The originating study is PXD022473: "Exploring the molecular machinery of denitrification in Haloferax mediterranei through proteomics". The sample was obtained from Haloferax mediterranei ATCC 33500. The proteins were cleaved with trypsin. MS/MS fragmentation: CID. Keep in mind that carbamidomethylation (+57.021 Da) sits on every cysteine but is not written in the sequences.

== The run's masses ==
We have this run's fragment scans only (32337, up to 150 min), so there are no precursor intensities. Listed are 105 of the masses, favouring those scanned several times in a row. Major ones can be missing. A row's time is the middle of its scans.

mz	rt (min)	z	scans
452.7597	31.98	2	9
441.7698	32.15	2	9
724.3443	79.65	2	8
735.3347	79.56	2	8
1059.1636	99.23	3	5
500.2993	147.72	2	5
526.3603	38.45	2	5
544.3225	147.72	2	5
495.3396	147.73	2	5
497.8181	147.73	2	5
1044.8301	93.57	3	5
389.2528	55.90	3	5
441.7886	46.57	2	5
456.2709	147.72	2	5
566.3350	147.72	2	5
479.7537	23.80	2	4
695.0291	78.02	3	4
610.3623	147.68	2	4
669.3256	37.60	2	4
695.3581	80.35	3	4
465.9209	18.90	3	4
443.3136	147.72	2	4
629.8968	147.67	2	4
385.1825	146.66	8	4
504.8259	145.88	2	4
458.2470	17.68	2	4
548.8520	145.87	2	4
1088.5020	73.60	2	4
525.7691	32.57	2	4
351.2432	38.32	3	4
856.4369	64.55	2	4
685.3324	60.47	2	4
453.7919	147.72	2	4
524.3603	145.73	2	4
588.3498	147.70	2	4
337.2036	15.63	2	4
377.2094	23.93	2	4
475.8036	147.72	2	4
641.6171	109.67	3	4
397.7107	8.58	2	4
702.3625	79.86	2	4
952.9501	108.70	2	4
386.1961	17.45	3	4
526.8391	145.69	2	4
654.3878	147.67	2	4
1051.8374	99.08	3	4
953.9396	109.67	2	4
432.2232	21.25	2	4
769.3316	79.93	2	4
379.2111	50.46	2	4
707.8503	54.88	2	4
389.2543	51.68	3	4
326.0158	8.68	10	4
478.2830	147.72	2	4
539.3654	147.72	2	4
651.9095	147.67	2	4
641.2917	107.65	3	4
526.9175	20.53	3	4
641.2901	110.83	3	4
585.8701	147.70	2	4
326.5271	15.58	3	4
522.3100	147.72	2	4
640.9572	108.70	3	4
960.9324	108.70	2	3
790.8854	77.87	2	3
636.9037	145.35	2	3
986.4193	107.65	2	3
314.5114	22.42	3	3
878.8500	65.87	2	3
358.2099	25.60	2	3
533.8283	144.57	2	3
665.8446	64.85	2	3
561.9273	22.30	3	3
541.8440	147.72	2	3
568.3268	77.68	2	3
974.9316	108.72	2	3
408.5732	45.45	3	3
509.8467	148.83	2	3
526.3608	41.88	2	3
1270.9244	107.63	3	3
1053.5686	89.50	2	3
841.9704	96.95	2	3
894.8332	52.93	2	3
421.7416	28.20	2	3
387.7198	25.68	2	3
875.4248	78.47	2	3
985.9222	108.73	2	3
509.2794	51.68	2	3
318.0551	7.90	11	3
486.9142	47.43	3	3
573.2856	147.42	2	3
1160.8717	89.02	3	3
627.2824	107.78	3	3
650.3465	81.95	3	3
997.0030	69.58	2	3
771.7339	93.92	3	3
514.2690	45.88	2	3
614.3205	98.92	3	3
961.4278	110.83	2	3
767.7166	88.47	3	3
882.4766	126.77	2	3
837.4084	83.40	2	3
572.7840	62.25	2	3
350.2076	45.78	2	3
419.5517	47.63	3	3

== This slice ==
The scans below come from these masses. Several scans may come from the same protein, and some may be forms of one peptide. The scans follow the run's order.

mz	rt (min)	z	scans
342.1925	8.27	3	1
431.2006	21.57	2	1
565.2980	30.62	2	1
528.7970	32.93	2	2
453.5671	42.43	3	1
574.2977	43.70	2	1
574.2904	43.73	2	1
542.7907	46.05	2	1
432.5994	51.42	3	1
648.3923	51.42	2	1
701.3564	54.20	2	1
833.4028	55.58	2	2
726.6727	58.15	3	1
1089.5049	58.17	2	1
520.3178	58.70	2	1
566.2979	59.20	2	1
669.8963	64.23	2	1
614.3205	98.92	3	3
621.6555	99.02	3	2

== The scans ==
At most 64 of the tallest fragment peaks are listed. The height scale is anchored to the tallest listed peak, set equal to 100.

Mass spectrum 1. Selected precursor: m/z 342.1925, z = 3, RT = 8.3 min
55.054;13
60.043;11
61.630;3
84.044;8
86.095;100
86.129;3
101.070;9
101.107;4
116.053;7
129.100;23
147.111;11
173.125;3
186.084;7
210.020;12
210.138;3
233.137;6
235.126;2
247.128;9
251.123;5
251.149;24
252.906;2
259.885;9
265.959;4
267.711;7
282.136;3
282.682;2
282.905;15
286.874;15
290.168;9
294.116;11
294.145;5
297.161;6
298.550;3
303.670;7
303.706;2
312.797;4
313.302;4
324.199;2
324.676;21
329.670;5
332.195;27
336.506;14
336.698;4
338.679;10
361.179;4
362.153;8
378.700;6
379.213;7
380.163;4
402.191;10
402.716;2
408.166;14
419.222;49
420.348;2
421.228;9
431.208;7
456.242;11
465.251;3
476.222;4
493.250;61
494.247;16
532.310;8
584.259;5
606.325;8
Fragment ions:
ion	m/z
y1	147.111
y3	332.195
y4	419.222
y5	532.310
y8^2	456.242
b2	251.149
b3	379.213
b4	493.250
b4^2	247.128
b5	606.325
b5^2	303.670
y1-H2O	129.100
y4-NH3	402.191
y7-H2O^2	378.700
b2-H2O	233.137
b4-NH3	476.222
b6-NH3^2	338.679
b8-NH3^2	431.208
immonium S	60.043
immonium Q-NH3	84.044
immonium L/I	86.095
immonium Q	101.070
immonium K	101.107
Candidate: LHQNLSGQK 0.90

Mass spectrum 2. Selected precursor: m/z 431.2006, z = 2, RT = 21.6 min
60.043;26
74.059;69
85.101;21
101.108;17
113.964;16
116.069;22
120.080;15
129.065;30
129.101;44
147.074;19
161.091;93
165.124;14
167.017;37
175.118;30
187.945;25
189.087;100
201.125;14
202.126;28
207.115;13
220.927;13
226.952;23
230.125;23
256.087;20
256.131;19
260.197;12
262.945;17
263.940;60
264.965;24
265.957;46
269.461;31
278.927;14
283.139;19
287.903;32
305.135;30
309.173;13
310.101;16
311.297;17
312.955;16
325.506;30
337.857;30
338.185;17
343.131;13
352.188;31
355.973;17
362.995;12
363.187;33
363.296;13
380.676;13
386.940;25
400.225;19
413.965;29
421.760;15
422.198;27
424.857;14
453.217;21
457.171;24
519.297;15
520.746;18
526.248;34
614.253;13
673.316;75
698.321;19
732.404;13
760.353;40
Fragment ions:
ion	m/z
y3	363.187
y4	526.248
y5	673.316
y6	760.353
y6^2	380.676
b2	189.087
y1-H2O	129.101
a1	74.059
a2	161.091
precursor-H2O^2	422.198
immonium S	60.043
immonium K	101.108
immonium F	120.080
Candidate: TSFYTDK 0.90

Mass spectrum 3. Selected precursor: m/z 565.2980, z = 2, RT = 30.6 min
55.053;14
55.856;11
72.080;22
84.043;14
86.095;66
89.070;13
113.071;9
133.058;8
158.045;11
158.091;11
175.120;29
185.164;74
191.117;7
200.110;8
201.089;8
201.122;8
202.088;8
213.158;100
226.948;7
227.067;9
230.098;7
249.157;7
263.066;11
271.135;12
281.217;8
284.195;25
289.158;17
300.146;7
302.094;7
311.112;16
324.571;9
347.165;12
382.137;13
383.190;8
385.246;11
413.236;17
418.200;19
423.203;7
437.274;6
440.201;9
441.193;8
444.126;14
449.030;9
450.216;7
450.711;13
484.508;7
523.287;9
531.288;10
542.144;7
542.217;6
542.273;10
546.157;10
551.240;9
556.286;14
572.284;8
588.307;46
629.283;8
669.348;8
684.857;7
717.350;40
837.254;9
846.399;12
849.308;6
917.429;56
Fragment ions:
ion	m/z
y1	175.120
y2	289.158
y3	418.200
y4	531.288
y5	588.307
y6	717.350
y7	846.399
y8	917.429
b2	213.158
b3	284.195
b4	413.236
b5	542.273
y1-NH3	158.091
y8-H2O^2	450.216
y8-NH3^2	450.711
a2	185.164
precursor-H2O^2	556.286
immonium V	72.080
immonium E-H2O	84.043
immonium L/I	86.095
Candidate: LVAEEGIENR 0.99

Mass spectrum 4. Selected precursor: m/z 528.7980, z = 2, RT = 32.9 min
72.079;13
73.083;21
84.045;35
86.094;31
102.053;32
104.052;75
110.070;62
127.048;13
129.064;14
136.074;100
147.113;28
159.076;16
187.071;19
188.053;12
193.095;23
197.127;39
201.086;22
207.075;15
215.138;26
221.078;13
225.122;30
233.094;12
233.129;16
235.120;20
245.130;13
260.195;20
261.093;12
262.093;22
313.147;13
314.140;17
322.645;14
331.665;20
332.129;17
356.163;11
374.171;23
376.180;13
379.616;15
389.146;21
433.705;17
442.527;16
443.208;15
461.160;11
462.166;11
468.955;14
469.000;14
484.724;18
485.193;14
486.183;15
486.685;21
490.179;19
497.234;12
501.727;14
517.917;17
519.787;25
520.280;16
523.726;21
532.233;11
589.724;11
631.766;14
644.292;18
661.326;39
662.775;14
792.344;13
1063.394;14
Fragment ions:
ion	m/z
y1	147.113
y2	260.195
b2	235.120
precursor-H2O^2	519.787
precursor-NH3^2	520.280
immonium Q-NH3	84.045
immonium L/I	86.094
immonium H	110.070
immonium Y	136.074
Candidate: HPYTQGLLK 0.85

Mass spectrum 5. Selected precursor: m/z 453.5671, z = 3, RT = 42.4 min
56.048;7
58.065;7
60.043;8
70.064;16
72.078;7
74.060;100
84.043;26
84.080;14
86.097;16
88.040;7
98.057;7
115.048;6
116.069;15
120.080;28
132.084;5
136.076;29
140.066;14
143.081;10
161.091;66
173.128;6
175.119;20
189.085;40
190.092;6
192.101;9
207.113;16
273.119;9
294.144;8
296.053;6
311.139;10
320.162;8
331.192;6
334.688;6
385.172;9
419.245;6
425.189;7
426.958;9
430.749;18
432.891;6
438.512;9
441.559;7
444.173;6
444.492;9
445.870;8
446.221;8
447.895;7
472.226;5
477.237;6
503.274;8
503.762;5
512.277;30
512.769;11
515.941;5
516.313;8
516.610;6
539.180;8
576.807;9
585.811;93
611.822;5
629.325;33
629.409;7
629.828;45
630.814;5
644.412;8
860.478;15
Relative to scan 2, this peptide measures about 497.29 Da heavier. The peaks in common include scan 2's b2. Shifted by that mass, divided by the ion's charge: scan 2's y3 to 860.478 (y7 here), y6^2 to 629.325 (y10^2 here).
Fragment ions:
ion	m/z
y1	175.119
y4	516.313
y5	644.412
y7	860.478
y7^2	430.749
y8^2	512.277
y9^2	585.811
y10^2	629.325
b2	189.085
y8-H2O^2	503.274
y8-NH3^2	503.762
y9-H2O^2	576.807
a1	74.060
a2	161.091
precursor-NH3^3	447.895
internal-FY	311.139
immonium E-H2O	84.043
immonium K-NH3	84.080
immonium L/I	86.097
immonium D	88.040
immonium F	120.080
immonium Y	136.076
y10^2+i	629.828
Candidate: TSFYTDKEVIR 0.90

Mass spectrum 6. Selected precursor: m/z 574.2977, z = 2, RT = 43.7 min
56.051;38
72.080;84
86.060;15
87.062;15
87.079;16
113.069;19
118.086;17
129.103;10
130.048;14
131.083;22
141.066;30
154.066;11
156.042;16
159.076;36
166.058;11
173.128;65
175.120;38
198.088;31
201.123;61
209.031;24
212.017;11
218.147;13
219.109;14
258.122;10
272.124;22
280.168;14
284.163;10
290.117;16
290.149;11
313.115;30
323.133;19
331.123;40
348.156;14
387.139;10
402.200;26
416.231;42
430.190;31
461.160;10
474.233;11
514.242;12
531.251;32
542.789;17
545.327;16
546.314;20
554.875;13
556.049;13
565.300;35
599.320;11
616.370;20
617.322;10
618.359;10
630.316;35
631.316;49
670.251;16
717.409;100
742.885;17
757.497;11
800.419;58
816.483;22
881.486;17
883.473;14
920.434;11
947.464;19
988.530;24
Fragment ions:
ion	m/z
y1	175.120
y4	416.231
y5	531.251
y6	630.316
y8	800.419
y9	947.464
y9^2	474.233
b2	201.123
b3	348.156
b6	617.322
b6-H2O	599.320
a2	173.128
immonium V	72.080
Candidate: SIM[Oxidation]GLVDSPGR 0.90

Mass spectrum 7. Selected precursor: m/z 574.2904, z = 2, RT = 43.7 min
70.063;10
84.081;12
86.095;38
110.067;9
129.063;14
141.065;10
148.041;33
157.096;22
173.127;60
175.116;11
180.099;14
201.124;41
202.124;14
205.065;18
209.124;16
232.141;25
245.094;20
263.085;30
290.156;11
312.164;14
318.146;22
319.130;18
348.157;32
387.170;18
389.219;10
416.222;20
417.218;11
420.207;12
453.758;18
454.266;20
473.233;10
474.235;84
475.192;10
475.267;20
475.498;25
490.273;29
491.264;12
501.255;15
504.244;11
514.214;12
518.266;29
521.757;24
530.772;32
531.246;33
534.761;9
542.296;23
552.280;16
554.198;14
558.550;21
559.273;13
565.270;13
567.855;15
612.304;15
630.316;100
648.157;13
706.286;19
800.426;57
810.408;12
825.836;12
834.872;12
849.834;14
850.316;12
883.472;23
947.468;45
Same precursor as scan 6 and at about the same time. The peaks in common include that scan's b3, y1, y4, y5, y6, y8, y9 and y9^2.
Fragment ions:
ion	m/z
y1	175.116
y2	232.141
y4	416.222
y5	531.246
y6	630.316
y8	800.426
y9	947.468
y9^2	474.235
y10^2	530.772
b2	201.124
b3	348.157
b5	518.266
y3-NH3	312.164
y6-H2O	612.304
b4-H2O	387.170
b5-CH4SO	454.266
a2	173.127
internal-M[Oxidation]G	205.065
internal-IM[Oxidation]G	318.146
internal-M[Oxidation]GLV	417.218
immonium P	70.063
immonium L/I	86.095
Candidate: SIM[Oxidation]GLVDSPGR 0.99

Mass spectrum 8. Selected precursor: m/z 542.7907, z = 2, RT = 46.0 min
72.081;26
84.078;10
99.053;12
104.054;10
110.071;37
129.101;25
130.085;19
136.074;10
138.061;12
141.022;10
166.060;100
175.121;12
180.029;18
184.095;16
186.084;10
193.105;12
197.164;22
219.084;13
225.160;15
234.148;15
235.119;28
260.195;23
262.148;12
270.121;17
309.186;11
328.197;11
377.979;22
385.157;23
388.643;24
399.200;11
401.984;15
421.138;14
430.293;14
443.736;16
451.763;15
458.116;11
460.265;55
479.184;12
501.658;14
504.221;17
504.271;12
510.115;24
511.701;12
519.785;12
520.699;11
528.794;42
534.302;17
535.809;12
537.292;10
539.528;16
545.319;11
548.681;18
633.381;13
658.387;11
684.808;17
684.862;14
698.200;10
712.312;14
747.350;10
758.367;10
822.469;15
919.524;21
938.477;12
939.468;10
Fragment ions:
ion	m/z
y2	260.195
y7	822.469
y8	919.524
y8^2	460.265
b1	166.060
b6	712.312
b8	938.477
y1-H2O	129.101
y1-NH3	130.085
a2	235.119
immonium H	110.071
immonium Y	136.074
Candidate: [Formyl]-HPYTQGLLK 0.90

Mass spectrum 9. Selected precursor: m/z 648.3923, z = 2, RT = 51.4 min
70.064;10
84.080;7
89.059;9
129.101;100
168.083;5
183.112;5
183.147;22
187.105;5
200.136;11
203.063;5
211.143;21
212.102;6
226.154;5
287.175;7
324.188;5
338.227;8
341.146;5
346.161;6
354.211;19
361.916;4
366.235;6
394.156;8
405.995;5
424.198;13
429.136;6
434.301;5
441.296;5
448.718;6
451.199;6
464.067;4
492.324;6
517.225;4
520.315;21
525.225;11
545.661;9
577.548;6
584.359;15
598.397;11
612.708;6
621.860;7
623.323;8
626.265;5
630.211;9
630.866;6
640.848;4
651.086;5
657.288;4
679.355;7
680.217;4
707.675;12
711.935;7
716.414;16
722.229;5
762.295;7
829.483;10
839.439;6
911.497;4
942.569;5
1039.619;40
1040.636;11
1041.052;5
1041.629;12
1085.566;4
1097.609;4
Fragment ions:
ion	m/z
y7	829.483
y8	942.569
y9	1039.619
y9^2	520.315
y10^2	584.359
b4	354.211
immonium P	70.064
immonium K-NH3	84.080
Candidate: GAKPILSVQNLR 0.90

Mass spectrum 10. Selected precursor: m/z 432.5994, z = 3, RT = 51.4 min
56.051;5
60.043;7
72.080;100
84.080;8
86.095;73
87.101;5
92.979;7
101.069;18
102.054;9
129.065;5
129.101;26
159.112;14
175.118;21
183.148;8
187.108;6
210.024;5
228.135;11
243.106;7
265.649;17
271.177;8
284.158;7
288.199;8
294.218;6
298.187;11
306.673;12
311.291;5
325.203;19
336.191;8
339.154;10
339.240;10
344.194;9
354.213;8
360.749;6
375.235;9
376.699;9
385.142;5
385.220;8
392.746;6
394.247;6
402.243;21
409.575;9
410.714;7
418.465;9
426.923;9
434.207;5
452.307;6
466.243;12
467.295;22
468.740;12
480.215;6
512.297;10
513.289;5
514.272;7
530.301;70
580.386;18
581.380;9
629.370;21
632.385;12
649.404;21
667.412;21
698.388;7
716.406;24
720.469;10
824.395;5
Fragment ions:
ion	m/z
y1	175.118
y2	288.199
y3	402.243
y4	530.301
y5	629.370
y6	716.406
b2	129.065
b4	354.213
b5	467.295
b6	580.386
b7	667.412
y2-NH3	271.177
y3-NH3	385.220
y5-NH3^2	306.673
y6-H2O	698.388
b7-H2O	649.404
b7-H2O^2	325.203
b8-NH3^2	375.235
a2	101.069
precursor-NH3^3	426.923
internal-SV-CO	159.112
internal-SV	187.108
internal-VQ	228.135
internal-QN	243.106
internal-KPI	339.240
immonium S	60.043
immonium V	72.080
immonium K-NH3	84.080
immonium L/I	86.095
Candidate: GAKPILSVQNLR 0.99

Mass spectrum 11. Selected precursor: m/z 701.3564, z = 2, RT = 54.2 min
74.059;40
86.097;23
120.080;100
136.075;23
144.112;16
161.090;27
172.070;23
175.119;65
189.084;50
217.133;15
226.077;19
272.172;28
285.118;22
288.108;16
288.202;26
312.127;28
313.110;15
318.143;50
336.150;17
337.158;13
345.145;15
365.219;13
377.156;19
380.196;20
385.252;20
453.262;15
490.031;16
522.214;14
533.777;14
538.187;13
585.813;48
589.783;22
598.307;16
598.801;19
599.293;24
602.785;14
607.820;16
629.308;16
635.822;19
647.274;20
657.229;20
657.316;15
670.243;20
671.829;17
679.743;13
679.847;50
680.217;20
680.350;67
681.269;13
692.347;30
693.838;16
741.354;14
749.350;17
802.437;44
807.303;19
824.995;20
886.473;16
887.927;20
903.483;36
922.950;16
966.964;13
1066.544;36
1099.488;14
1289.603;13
Compared with scan 5, the neutral mass is about 43.02 Da heavier. Shared peaks include that scan's b2 and y1. Moved by the same mass, divided by the ion's charge: scan 5's y7 to 903.483, y8^2 to 533.777.
Fragment ions:
ion	m/z
y1	175.119
y2	288.202
y6	802.437
y7	903.483
y8	1066.544
y8^2	533.777
b2	189.084
b3	336.150
y9-H2O^2	598.307
y9-NH3^2	598.801
b3-H2O	318.143
a1	74.059
a2	161.090
precursor-H2O^2	692.347
immonium L/I	86.097
immonium F	120.080
immonium Y	136.075
Candidate: TSFYTDK[Carbamyl]EVIR 0.90

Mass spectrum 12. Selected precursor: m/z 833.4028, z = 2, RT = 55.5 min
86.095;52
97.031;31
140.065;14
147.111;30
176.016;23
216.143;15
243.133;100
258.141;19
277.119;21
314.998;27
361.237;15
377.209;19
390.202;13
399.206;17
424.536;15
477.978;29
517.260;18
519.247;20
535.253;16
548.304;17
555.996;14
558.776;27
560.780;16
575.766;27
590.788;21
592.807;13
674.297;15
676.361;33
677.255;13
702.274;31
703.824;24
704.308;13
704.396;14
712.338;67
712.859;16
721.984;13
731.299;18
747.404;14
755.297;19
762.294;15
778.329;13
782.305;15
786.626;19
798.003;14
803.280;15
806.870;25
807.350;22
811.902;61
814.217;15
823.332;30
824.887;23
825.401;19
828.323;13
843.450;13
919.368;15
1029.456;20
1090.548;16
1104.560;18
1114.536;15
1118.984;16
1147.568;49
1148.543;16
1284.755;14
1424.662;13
Fragment ions:
ion	m/z
y1	147.111
y3	377.209
y4	548.304
y5	676.361
y6	747.404
y9	1090.548
y10	1147.568
y12^2	712.338
b2	243.133
b3	390.202
b4	519.247
y2-H2O	258.141
y7-NH3	843.450
y12-NH3^2	703.824
precursor-NH3^2	824.887
immonium L/I	86.095
Candidate: IEFEGDDLAQK[Carbamyl]TEK 0.90

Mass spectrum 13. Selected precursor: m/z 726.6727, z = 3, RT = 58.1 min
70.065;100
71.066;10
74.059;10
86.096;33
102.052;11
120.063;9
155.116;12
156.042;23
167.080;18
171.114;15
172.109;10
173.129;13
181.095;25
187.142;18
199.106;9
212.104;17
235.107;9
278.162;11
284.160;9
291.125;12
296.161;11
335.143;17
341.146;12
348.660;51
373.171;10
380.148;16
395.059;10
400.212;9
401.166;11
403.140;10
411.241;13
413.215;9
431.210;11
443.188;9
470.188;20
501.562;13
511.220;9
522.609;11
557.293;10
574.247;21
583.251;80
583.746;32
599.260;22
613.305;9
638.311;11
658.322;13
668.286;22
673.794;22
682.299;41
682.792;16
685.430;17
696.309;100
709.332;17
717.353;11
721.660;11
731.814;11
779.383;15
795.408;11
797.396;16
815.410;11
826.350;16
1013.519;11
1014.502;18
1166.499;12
Fragment ions:
ion	m/z
y2	335.143
y4	599.260
y5	696.309
y5^2	348.660
y9^2	583.251
y11^2	682.299
b8	815.410
b10	1013.519
y4-H2O^2	291.125
y9-H2O^2	574.247
y11-NH3^2	673.794
b3-H2O	284.160
b8-H2O	797.396
a2	173.129
internal-PT-CO	171.114
internal-PT-H2O	181.095
internal-PT	199.106
internal-PN	212.104
internal-PTP	296.161
internal-PNE	341.146
internal-EGDV	401.166
internal-STIE	431.210
internal-PNEE	470.188
internal-PTPNEE	668.286
immonium P	70.065
immonium T	74.059
immonium L/I	86.096
Candidate: LSTIEGDVPTPNEEPTYCR 0.90

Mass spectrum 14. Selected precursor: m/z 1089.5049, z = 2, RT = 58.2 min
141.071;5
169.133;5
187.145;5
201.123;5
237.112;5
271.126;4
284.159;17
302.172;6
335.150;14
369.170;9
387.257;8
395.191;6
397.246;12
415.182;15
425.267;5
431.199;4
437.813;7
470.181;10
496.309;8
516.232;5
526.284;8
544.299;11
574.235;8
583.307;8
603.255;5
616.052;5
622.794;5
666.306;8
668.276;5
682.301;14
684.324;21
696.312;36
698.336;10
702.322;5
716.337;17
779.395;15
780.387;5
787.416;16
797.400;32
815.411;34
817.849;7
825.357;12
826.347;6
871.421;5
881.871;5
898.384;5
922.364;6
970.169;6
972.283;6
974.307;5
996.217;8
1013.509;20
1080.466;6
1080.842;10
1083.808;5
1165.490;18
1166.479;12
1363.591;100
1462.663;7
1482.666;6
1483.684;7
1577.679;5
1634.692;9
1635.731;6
Same neutral mass as scan 13, at another charge and at about the same time. Shared peaks include that scan's b8, b10, y2, y5 and y11^2.
Fragment ions:
ion	m/z
y2	335.150
y5	696.312
y6	825.357
y9	1165.490
y11	1363.591
y11^2	682.301
y12	1462.663
y13	1577.679
y14	1634.692
y14^2	817.849
b2	201.123
b3	302.172
b5	544.299
b7	716.337
b8	815.411
b10	1013.509
y9-H2O^2	574.235
b3-H2O	284.159
b4-H2O	397.246
b5-H2O	526.284
b6-H2O	583.307
b7-H2O	698.336
b8-H2O	797.400
a8	787.416
internal-IEGD	415.182
Candidate: LSTIEGDVPTPNEEPTYCR 0.99

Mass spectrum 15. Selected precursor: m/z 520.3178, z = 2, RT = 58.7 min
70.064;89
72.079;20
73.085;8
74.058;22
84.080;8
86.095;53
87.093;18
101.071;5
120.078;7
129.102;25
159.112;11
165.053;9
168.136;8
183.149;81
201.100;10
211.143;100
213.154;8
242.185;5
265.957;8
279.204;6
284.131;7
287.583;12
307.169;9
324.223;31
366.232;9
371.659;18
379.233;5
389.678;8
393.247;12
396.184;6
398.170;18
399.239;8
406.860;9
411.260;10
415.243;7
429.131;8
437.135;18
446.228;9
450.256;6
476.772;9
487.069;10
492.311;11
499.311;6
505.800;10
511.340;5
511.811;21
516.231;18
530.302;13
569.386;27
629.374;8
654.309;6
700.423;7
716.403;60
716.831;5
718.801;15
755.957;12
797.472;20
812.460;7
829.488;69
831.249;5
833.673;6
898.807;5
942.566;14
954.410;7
Relative to scan 10, the neutral mass is about 256.16 Da lighter. Shared peaks include scan 10's y4, y5 and y6. Moved by the same mass: scan 10's b5 to 211.143 (b2 here), b6 to 324.223 (b3 here), b7 to 411.260 (b4 here).
Fragment ions:
ion	m/z
y4	530.302
y5	629.374
y6	716.403
y7	829.488
y7^2	415.243
y8	942.566
b2	211.143
b3	324.223
b4	411.260
y7-NH3	812.460
b4-H2O	393.247
b5-H2O	492.311
a2	183.149
precursor-NH3^2	511.811
immonium P	70.064
immonium V	72.079
immonium L/I	86.095
immonium Q	101.071
Candidate: PILSVQNLR 0.99

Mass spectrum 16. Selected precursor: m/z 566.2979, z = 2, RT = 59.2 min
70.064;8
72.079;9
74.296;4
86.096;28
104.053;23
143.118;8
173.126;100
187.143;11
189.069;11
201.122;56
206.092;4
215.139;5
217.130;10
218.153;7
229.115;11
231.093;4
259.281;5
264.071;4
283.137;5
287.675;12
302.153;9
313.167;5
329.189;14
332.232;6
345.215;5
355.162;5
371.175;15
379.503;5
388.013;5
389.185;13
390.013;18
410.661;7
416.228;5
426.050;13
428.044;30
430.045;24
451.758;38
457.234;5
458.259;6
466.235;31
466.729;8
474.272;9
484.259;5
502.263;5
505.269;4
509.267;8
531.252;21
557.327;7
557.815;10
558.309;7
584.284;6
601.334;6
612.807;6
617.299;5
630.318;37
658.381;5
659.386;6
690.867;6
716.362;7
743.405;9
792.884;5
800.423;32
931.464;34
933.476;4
Against scan 7, this peptide measures about 15.98 Da lighter. The peaks in common include that scan's b2, y4, y5, y6 and y8. Moved by the same mass, divided by the ion's charge: that scan's y9 to 931.464, y9^2 to 466.235.
Fragment ions:
ion	m/z
y3	329.189
y4	416.228
y5	531.252
y6	630.318
y7	743.405
y8	800.423
y9	931.464
y9^2	466.235
b2	201.122
b4	389.185
b5	502.263
b6	601.334
b7	716.362
y9-H2O^2	457.234
b4-H2O	371.175
b5-H2O	484.259
a2	173.126
a5	474.272
internal-MG	189.069
internal-IMG	302.153
immonium P	70.064
immonium V	72.079
immonium L/I	86.096
immonium M	104.053
Candidate: SIMGLVDSPGR 0.99

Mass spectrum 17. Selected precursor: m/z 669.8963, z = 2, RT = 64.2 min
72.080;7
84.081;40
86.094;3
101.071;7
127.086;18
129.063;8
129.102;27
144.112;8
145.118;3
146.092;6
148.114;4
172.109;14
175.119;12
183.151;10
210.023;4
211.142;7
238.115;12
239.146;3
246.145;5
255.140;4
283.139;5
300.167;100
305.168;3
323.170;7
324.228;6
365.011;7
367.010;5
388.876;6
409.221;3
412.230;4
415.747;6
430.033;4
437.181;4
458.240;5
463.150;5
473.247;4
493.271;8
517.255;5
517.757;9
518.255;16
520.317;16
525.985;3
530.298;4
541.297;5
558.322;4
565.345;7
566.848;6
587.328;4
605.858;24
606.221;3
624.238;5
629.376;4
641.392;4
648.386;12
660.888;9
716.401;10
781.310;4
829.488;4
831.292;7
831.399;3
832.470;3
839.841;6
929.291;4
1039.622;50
Relative to scan 10, the neutral mass is about 43.00 Da heavier. Shared peaks include scan 10's y1, y4, y5 and y6.
Fragment ions:
ion	m/z
y1	175.119
y4	530.298
y5	629.376
y6	716.401
y7	829.488
y9	1039.622
y9^2	520.317
y10^2	605.858
y11^2	641.392
b3	300.167
b3-NH3	283.139
b5-NH3	493.271
a2	101.071
precursor-H2O^2	660.888
internal-PI-CO	183.151
internal-PI	211.142
internal-PIL	324.228
immonium V	72.080
immonium L/I	86.094
Candidate: GAK[Carbamyl]PILSVQNLR 0.90

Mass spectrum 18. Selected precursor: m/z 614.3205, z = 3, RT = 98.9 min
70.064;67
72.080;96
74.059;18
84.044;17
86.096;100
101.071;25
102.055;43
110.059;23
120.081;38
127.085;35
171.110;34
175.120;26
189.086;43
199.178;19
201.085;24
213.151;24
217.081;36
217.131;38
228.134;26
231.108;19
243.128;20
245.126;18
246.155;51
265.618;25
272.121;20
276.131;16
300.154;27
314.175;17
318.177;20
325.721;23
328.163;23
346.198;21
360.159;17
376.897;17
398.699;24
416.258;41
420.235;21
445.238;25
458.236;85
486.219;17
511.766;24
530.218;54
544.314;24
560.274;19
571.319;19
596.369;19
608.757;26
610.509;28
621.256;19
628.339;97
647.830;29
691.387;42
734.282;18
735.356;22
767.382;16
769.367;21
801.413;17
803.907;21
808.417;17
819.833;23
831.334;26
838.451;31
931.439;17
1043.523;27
Fragment ions:
ion	m/z
y1	175.120
y2	246.155
y4	458.236
y5	571.319
y6	628.339
y13^2	691.387
b10	1043.523
internal-AVG	228.134
internal-EAV	300.154
immonium P	70.064
immonium V	72.080
immonium T	74.059
immonium E-H2O	84.044
immonium L/I	86.096
immonium E	102.055
Candidate: ATSEAVELLEAVGIPDAR 0.90

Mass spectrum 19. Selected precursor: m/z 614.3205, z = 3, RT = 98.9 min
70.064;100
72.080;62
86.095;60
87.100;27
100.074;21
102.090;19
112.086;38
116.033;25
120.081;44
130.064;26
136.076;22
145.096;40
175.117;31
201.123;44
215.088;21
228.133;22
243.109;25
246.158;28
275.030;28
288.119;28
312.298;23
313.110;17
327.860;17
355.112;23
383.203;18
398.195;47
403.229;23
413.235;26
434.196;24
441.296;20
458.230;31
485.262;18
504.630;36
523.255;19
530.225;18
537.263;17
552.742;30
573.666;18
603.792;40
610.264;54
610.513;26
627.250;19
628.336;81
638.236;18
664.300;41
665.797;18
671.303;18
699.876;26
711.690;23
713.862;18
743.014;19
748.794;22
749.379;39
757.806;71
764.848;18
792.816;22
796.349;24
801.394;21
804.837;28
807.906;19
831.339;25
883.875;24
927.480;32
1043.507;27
Same precursor as scan 18 and at about the same time. Recurring here: scan 18's b10, y1, y2, y4 and y6.
Fragment ions:
ion	m/z
y1	175.117
y2	246.158
y4	458.230
y6	628.336
y9	927.480
b8	801.394
b10	1043.507
a2	145.096
internal-AVG	228.133
internal-SEA	288.119
internal-AVEL	413.235
immonium P	70.064
immonium V	72.080
immonium L/I	86.095
immonium R-NH3	112.086
Candidate: ATSEAVELLEAVGIPDAR 0.90

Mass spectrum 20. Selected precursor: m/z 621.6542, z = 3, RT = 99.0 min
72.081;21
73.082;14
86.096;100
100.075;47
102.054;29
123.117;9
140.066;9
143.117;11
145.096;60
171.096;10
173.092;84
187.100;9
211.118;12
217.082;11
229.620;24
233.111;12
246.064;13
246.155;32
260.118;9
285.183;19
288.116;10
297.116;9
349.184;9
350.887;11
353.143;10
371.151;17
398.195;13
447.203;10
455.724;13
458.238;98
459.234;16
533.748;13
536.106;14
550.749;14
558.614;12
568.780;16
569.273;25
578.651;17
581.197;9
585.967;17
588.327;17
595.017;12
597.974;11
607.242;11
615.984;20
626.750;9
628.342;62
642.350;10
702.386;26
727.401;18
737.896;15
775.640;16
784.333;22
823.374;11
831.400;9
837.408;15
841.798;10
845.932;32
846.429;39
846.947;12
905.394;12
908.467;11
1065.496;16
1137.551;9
Compared with scan 18, the neutral mass is about 22.00 Da heavier. Recurring here: scan 18's y2, y4 and y6. Shifted by that mass, divided by the ion's charge: that scan's y13^2 to 702.386.
Fragment ions:
ion	m/z
y2	246.155
y4	458.238
y4^2	229.620
y6	628.342
y7	727.401
y11^2	588.327
y13^2	702.386
y14^2	737.896
y16^2	845.932
y17^3	597.974
b2	173.092
b10	1065.496
y16-NH3^2	837.408
b4-H2O	371.151
a2	145.096
precursor-NH3^3	615.984
internal-SE	217.082
internal-SEA	288.116
immonium V	72.081
immonium L/I	86.096
immonium E	102.054
y16^2+i	846.429
Candidate: ATSEAVELLEAVGIPDAR and a sodium ion in place of a proton (+21.982 Da), position not fixed by the fragments 0.90

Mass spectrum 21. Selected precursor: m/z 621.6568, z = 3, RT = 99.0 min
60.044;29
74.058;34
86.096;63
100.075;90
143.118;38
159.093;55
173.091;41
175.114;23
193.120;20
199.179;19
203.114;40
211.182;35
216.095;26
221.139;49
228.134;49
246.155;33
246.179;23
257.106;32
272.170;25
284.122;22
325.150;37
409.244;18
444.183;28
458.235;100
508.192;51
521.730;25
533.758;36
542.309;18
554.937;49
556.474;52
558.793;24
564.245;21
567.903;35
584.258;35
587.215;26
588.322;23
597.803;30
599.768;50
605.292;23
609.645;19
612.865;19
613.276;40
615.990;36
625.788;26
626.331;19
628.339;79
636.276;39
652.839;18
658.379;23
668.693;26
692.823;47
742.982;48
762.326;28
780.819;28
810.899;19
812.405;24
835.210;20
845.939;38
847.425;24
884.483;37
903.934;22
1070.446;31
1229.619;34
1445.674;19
Fragment ions:
ion	m/z
y2	246.155
y4	458.235
y6	628.339
y12^2	652.839
y16^2	845.939
b2	173.091
immonium S	60.044
immonium T	74.058
immonium L/I	86.096
Candidate: ATSEAVELLEAVGIPDAR and a sodium ion in place of a proton (+21.982 Da), position not fixed by the fragments 0.30

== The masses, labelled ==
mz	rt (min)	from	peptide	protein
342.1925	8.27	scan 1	LHQNLSGQK	oppD2
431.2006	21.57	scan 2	TSFYTDK	oppD2
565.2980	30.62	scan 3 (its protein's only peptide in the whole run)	LVAEEGIENR	Alanine--glyoxylate aminotransferase family protein (I3R807) (rests on one peptide)
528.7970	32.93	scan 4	HPYTQGLLK	oppD2
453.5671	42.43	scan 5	TSFYTDKEVIR	oppD2
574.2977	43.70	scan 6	SIM[Oxidation]GLVDSPGR	oppD2
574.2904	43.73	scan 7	SIM[Oxidation]GLVDSPGR	oppD2
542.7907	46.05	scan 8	[Formyl]-HPYTQGLLK	oppD2
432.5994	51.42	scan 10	GAKPILSVQNLR	oppD2
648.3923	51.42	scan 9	GAKPILSVQNLR	oppD2
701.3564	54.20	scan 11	TSFYTDK[Carbamyl]EVIR	oppD2
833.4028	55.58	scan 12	IEFEGDDLAQK[Carbamyl]TEK	oppD2
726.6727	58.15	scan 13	LSTIEGDVPTPNEEPTYCR	oppD2
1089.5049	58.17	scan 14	LSTIEGDVPTPNEEPTYCR	oppD2
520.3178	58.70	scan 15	PILSVQNLR	oppD2
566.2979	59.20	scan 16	SIMGLVDSPGR	oppD2
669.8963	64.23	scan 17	GAK[Carbamyl]PILSVQNLR	oppD2
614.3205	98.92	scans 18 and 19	ATSEAVELLEAVGIPDAR	oppD2
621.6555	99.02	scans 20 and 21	ATSEAVELLEAVGIPDAR + a sodium ion in place of a proton (+21.982 Da) (site open)	oppD2

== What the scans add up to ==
- Scans 1, 2, 4, 5, 6, 7, 8, 9, 10, 11, 12, 13, 14, 15, 16, 17, 18, 19 and 20: 10 peptides of Nickel import system ATP-binding protein NikD (oppD2, I3R0P3). These scans cover residues 7-29, 60-70, 76-89, 126-152, 255-263 and 275-293 of its 350 residues. Scan 21 may belong here too.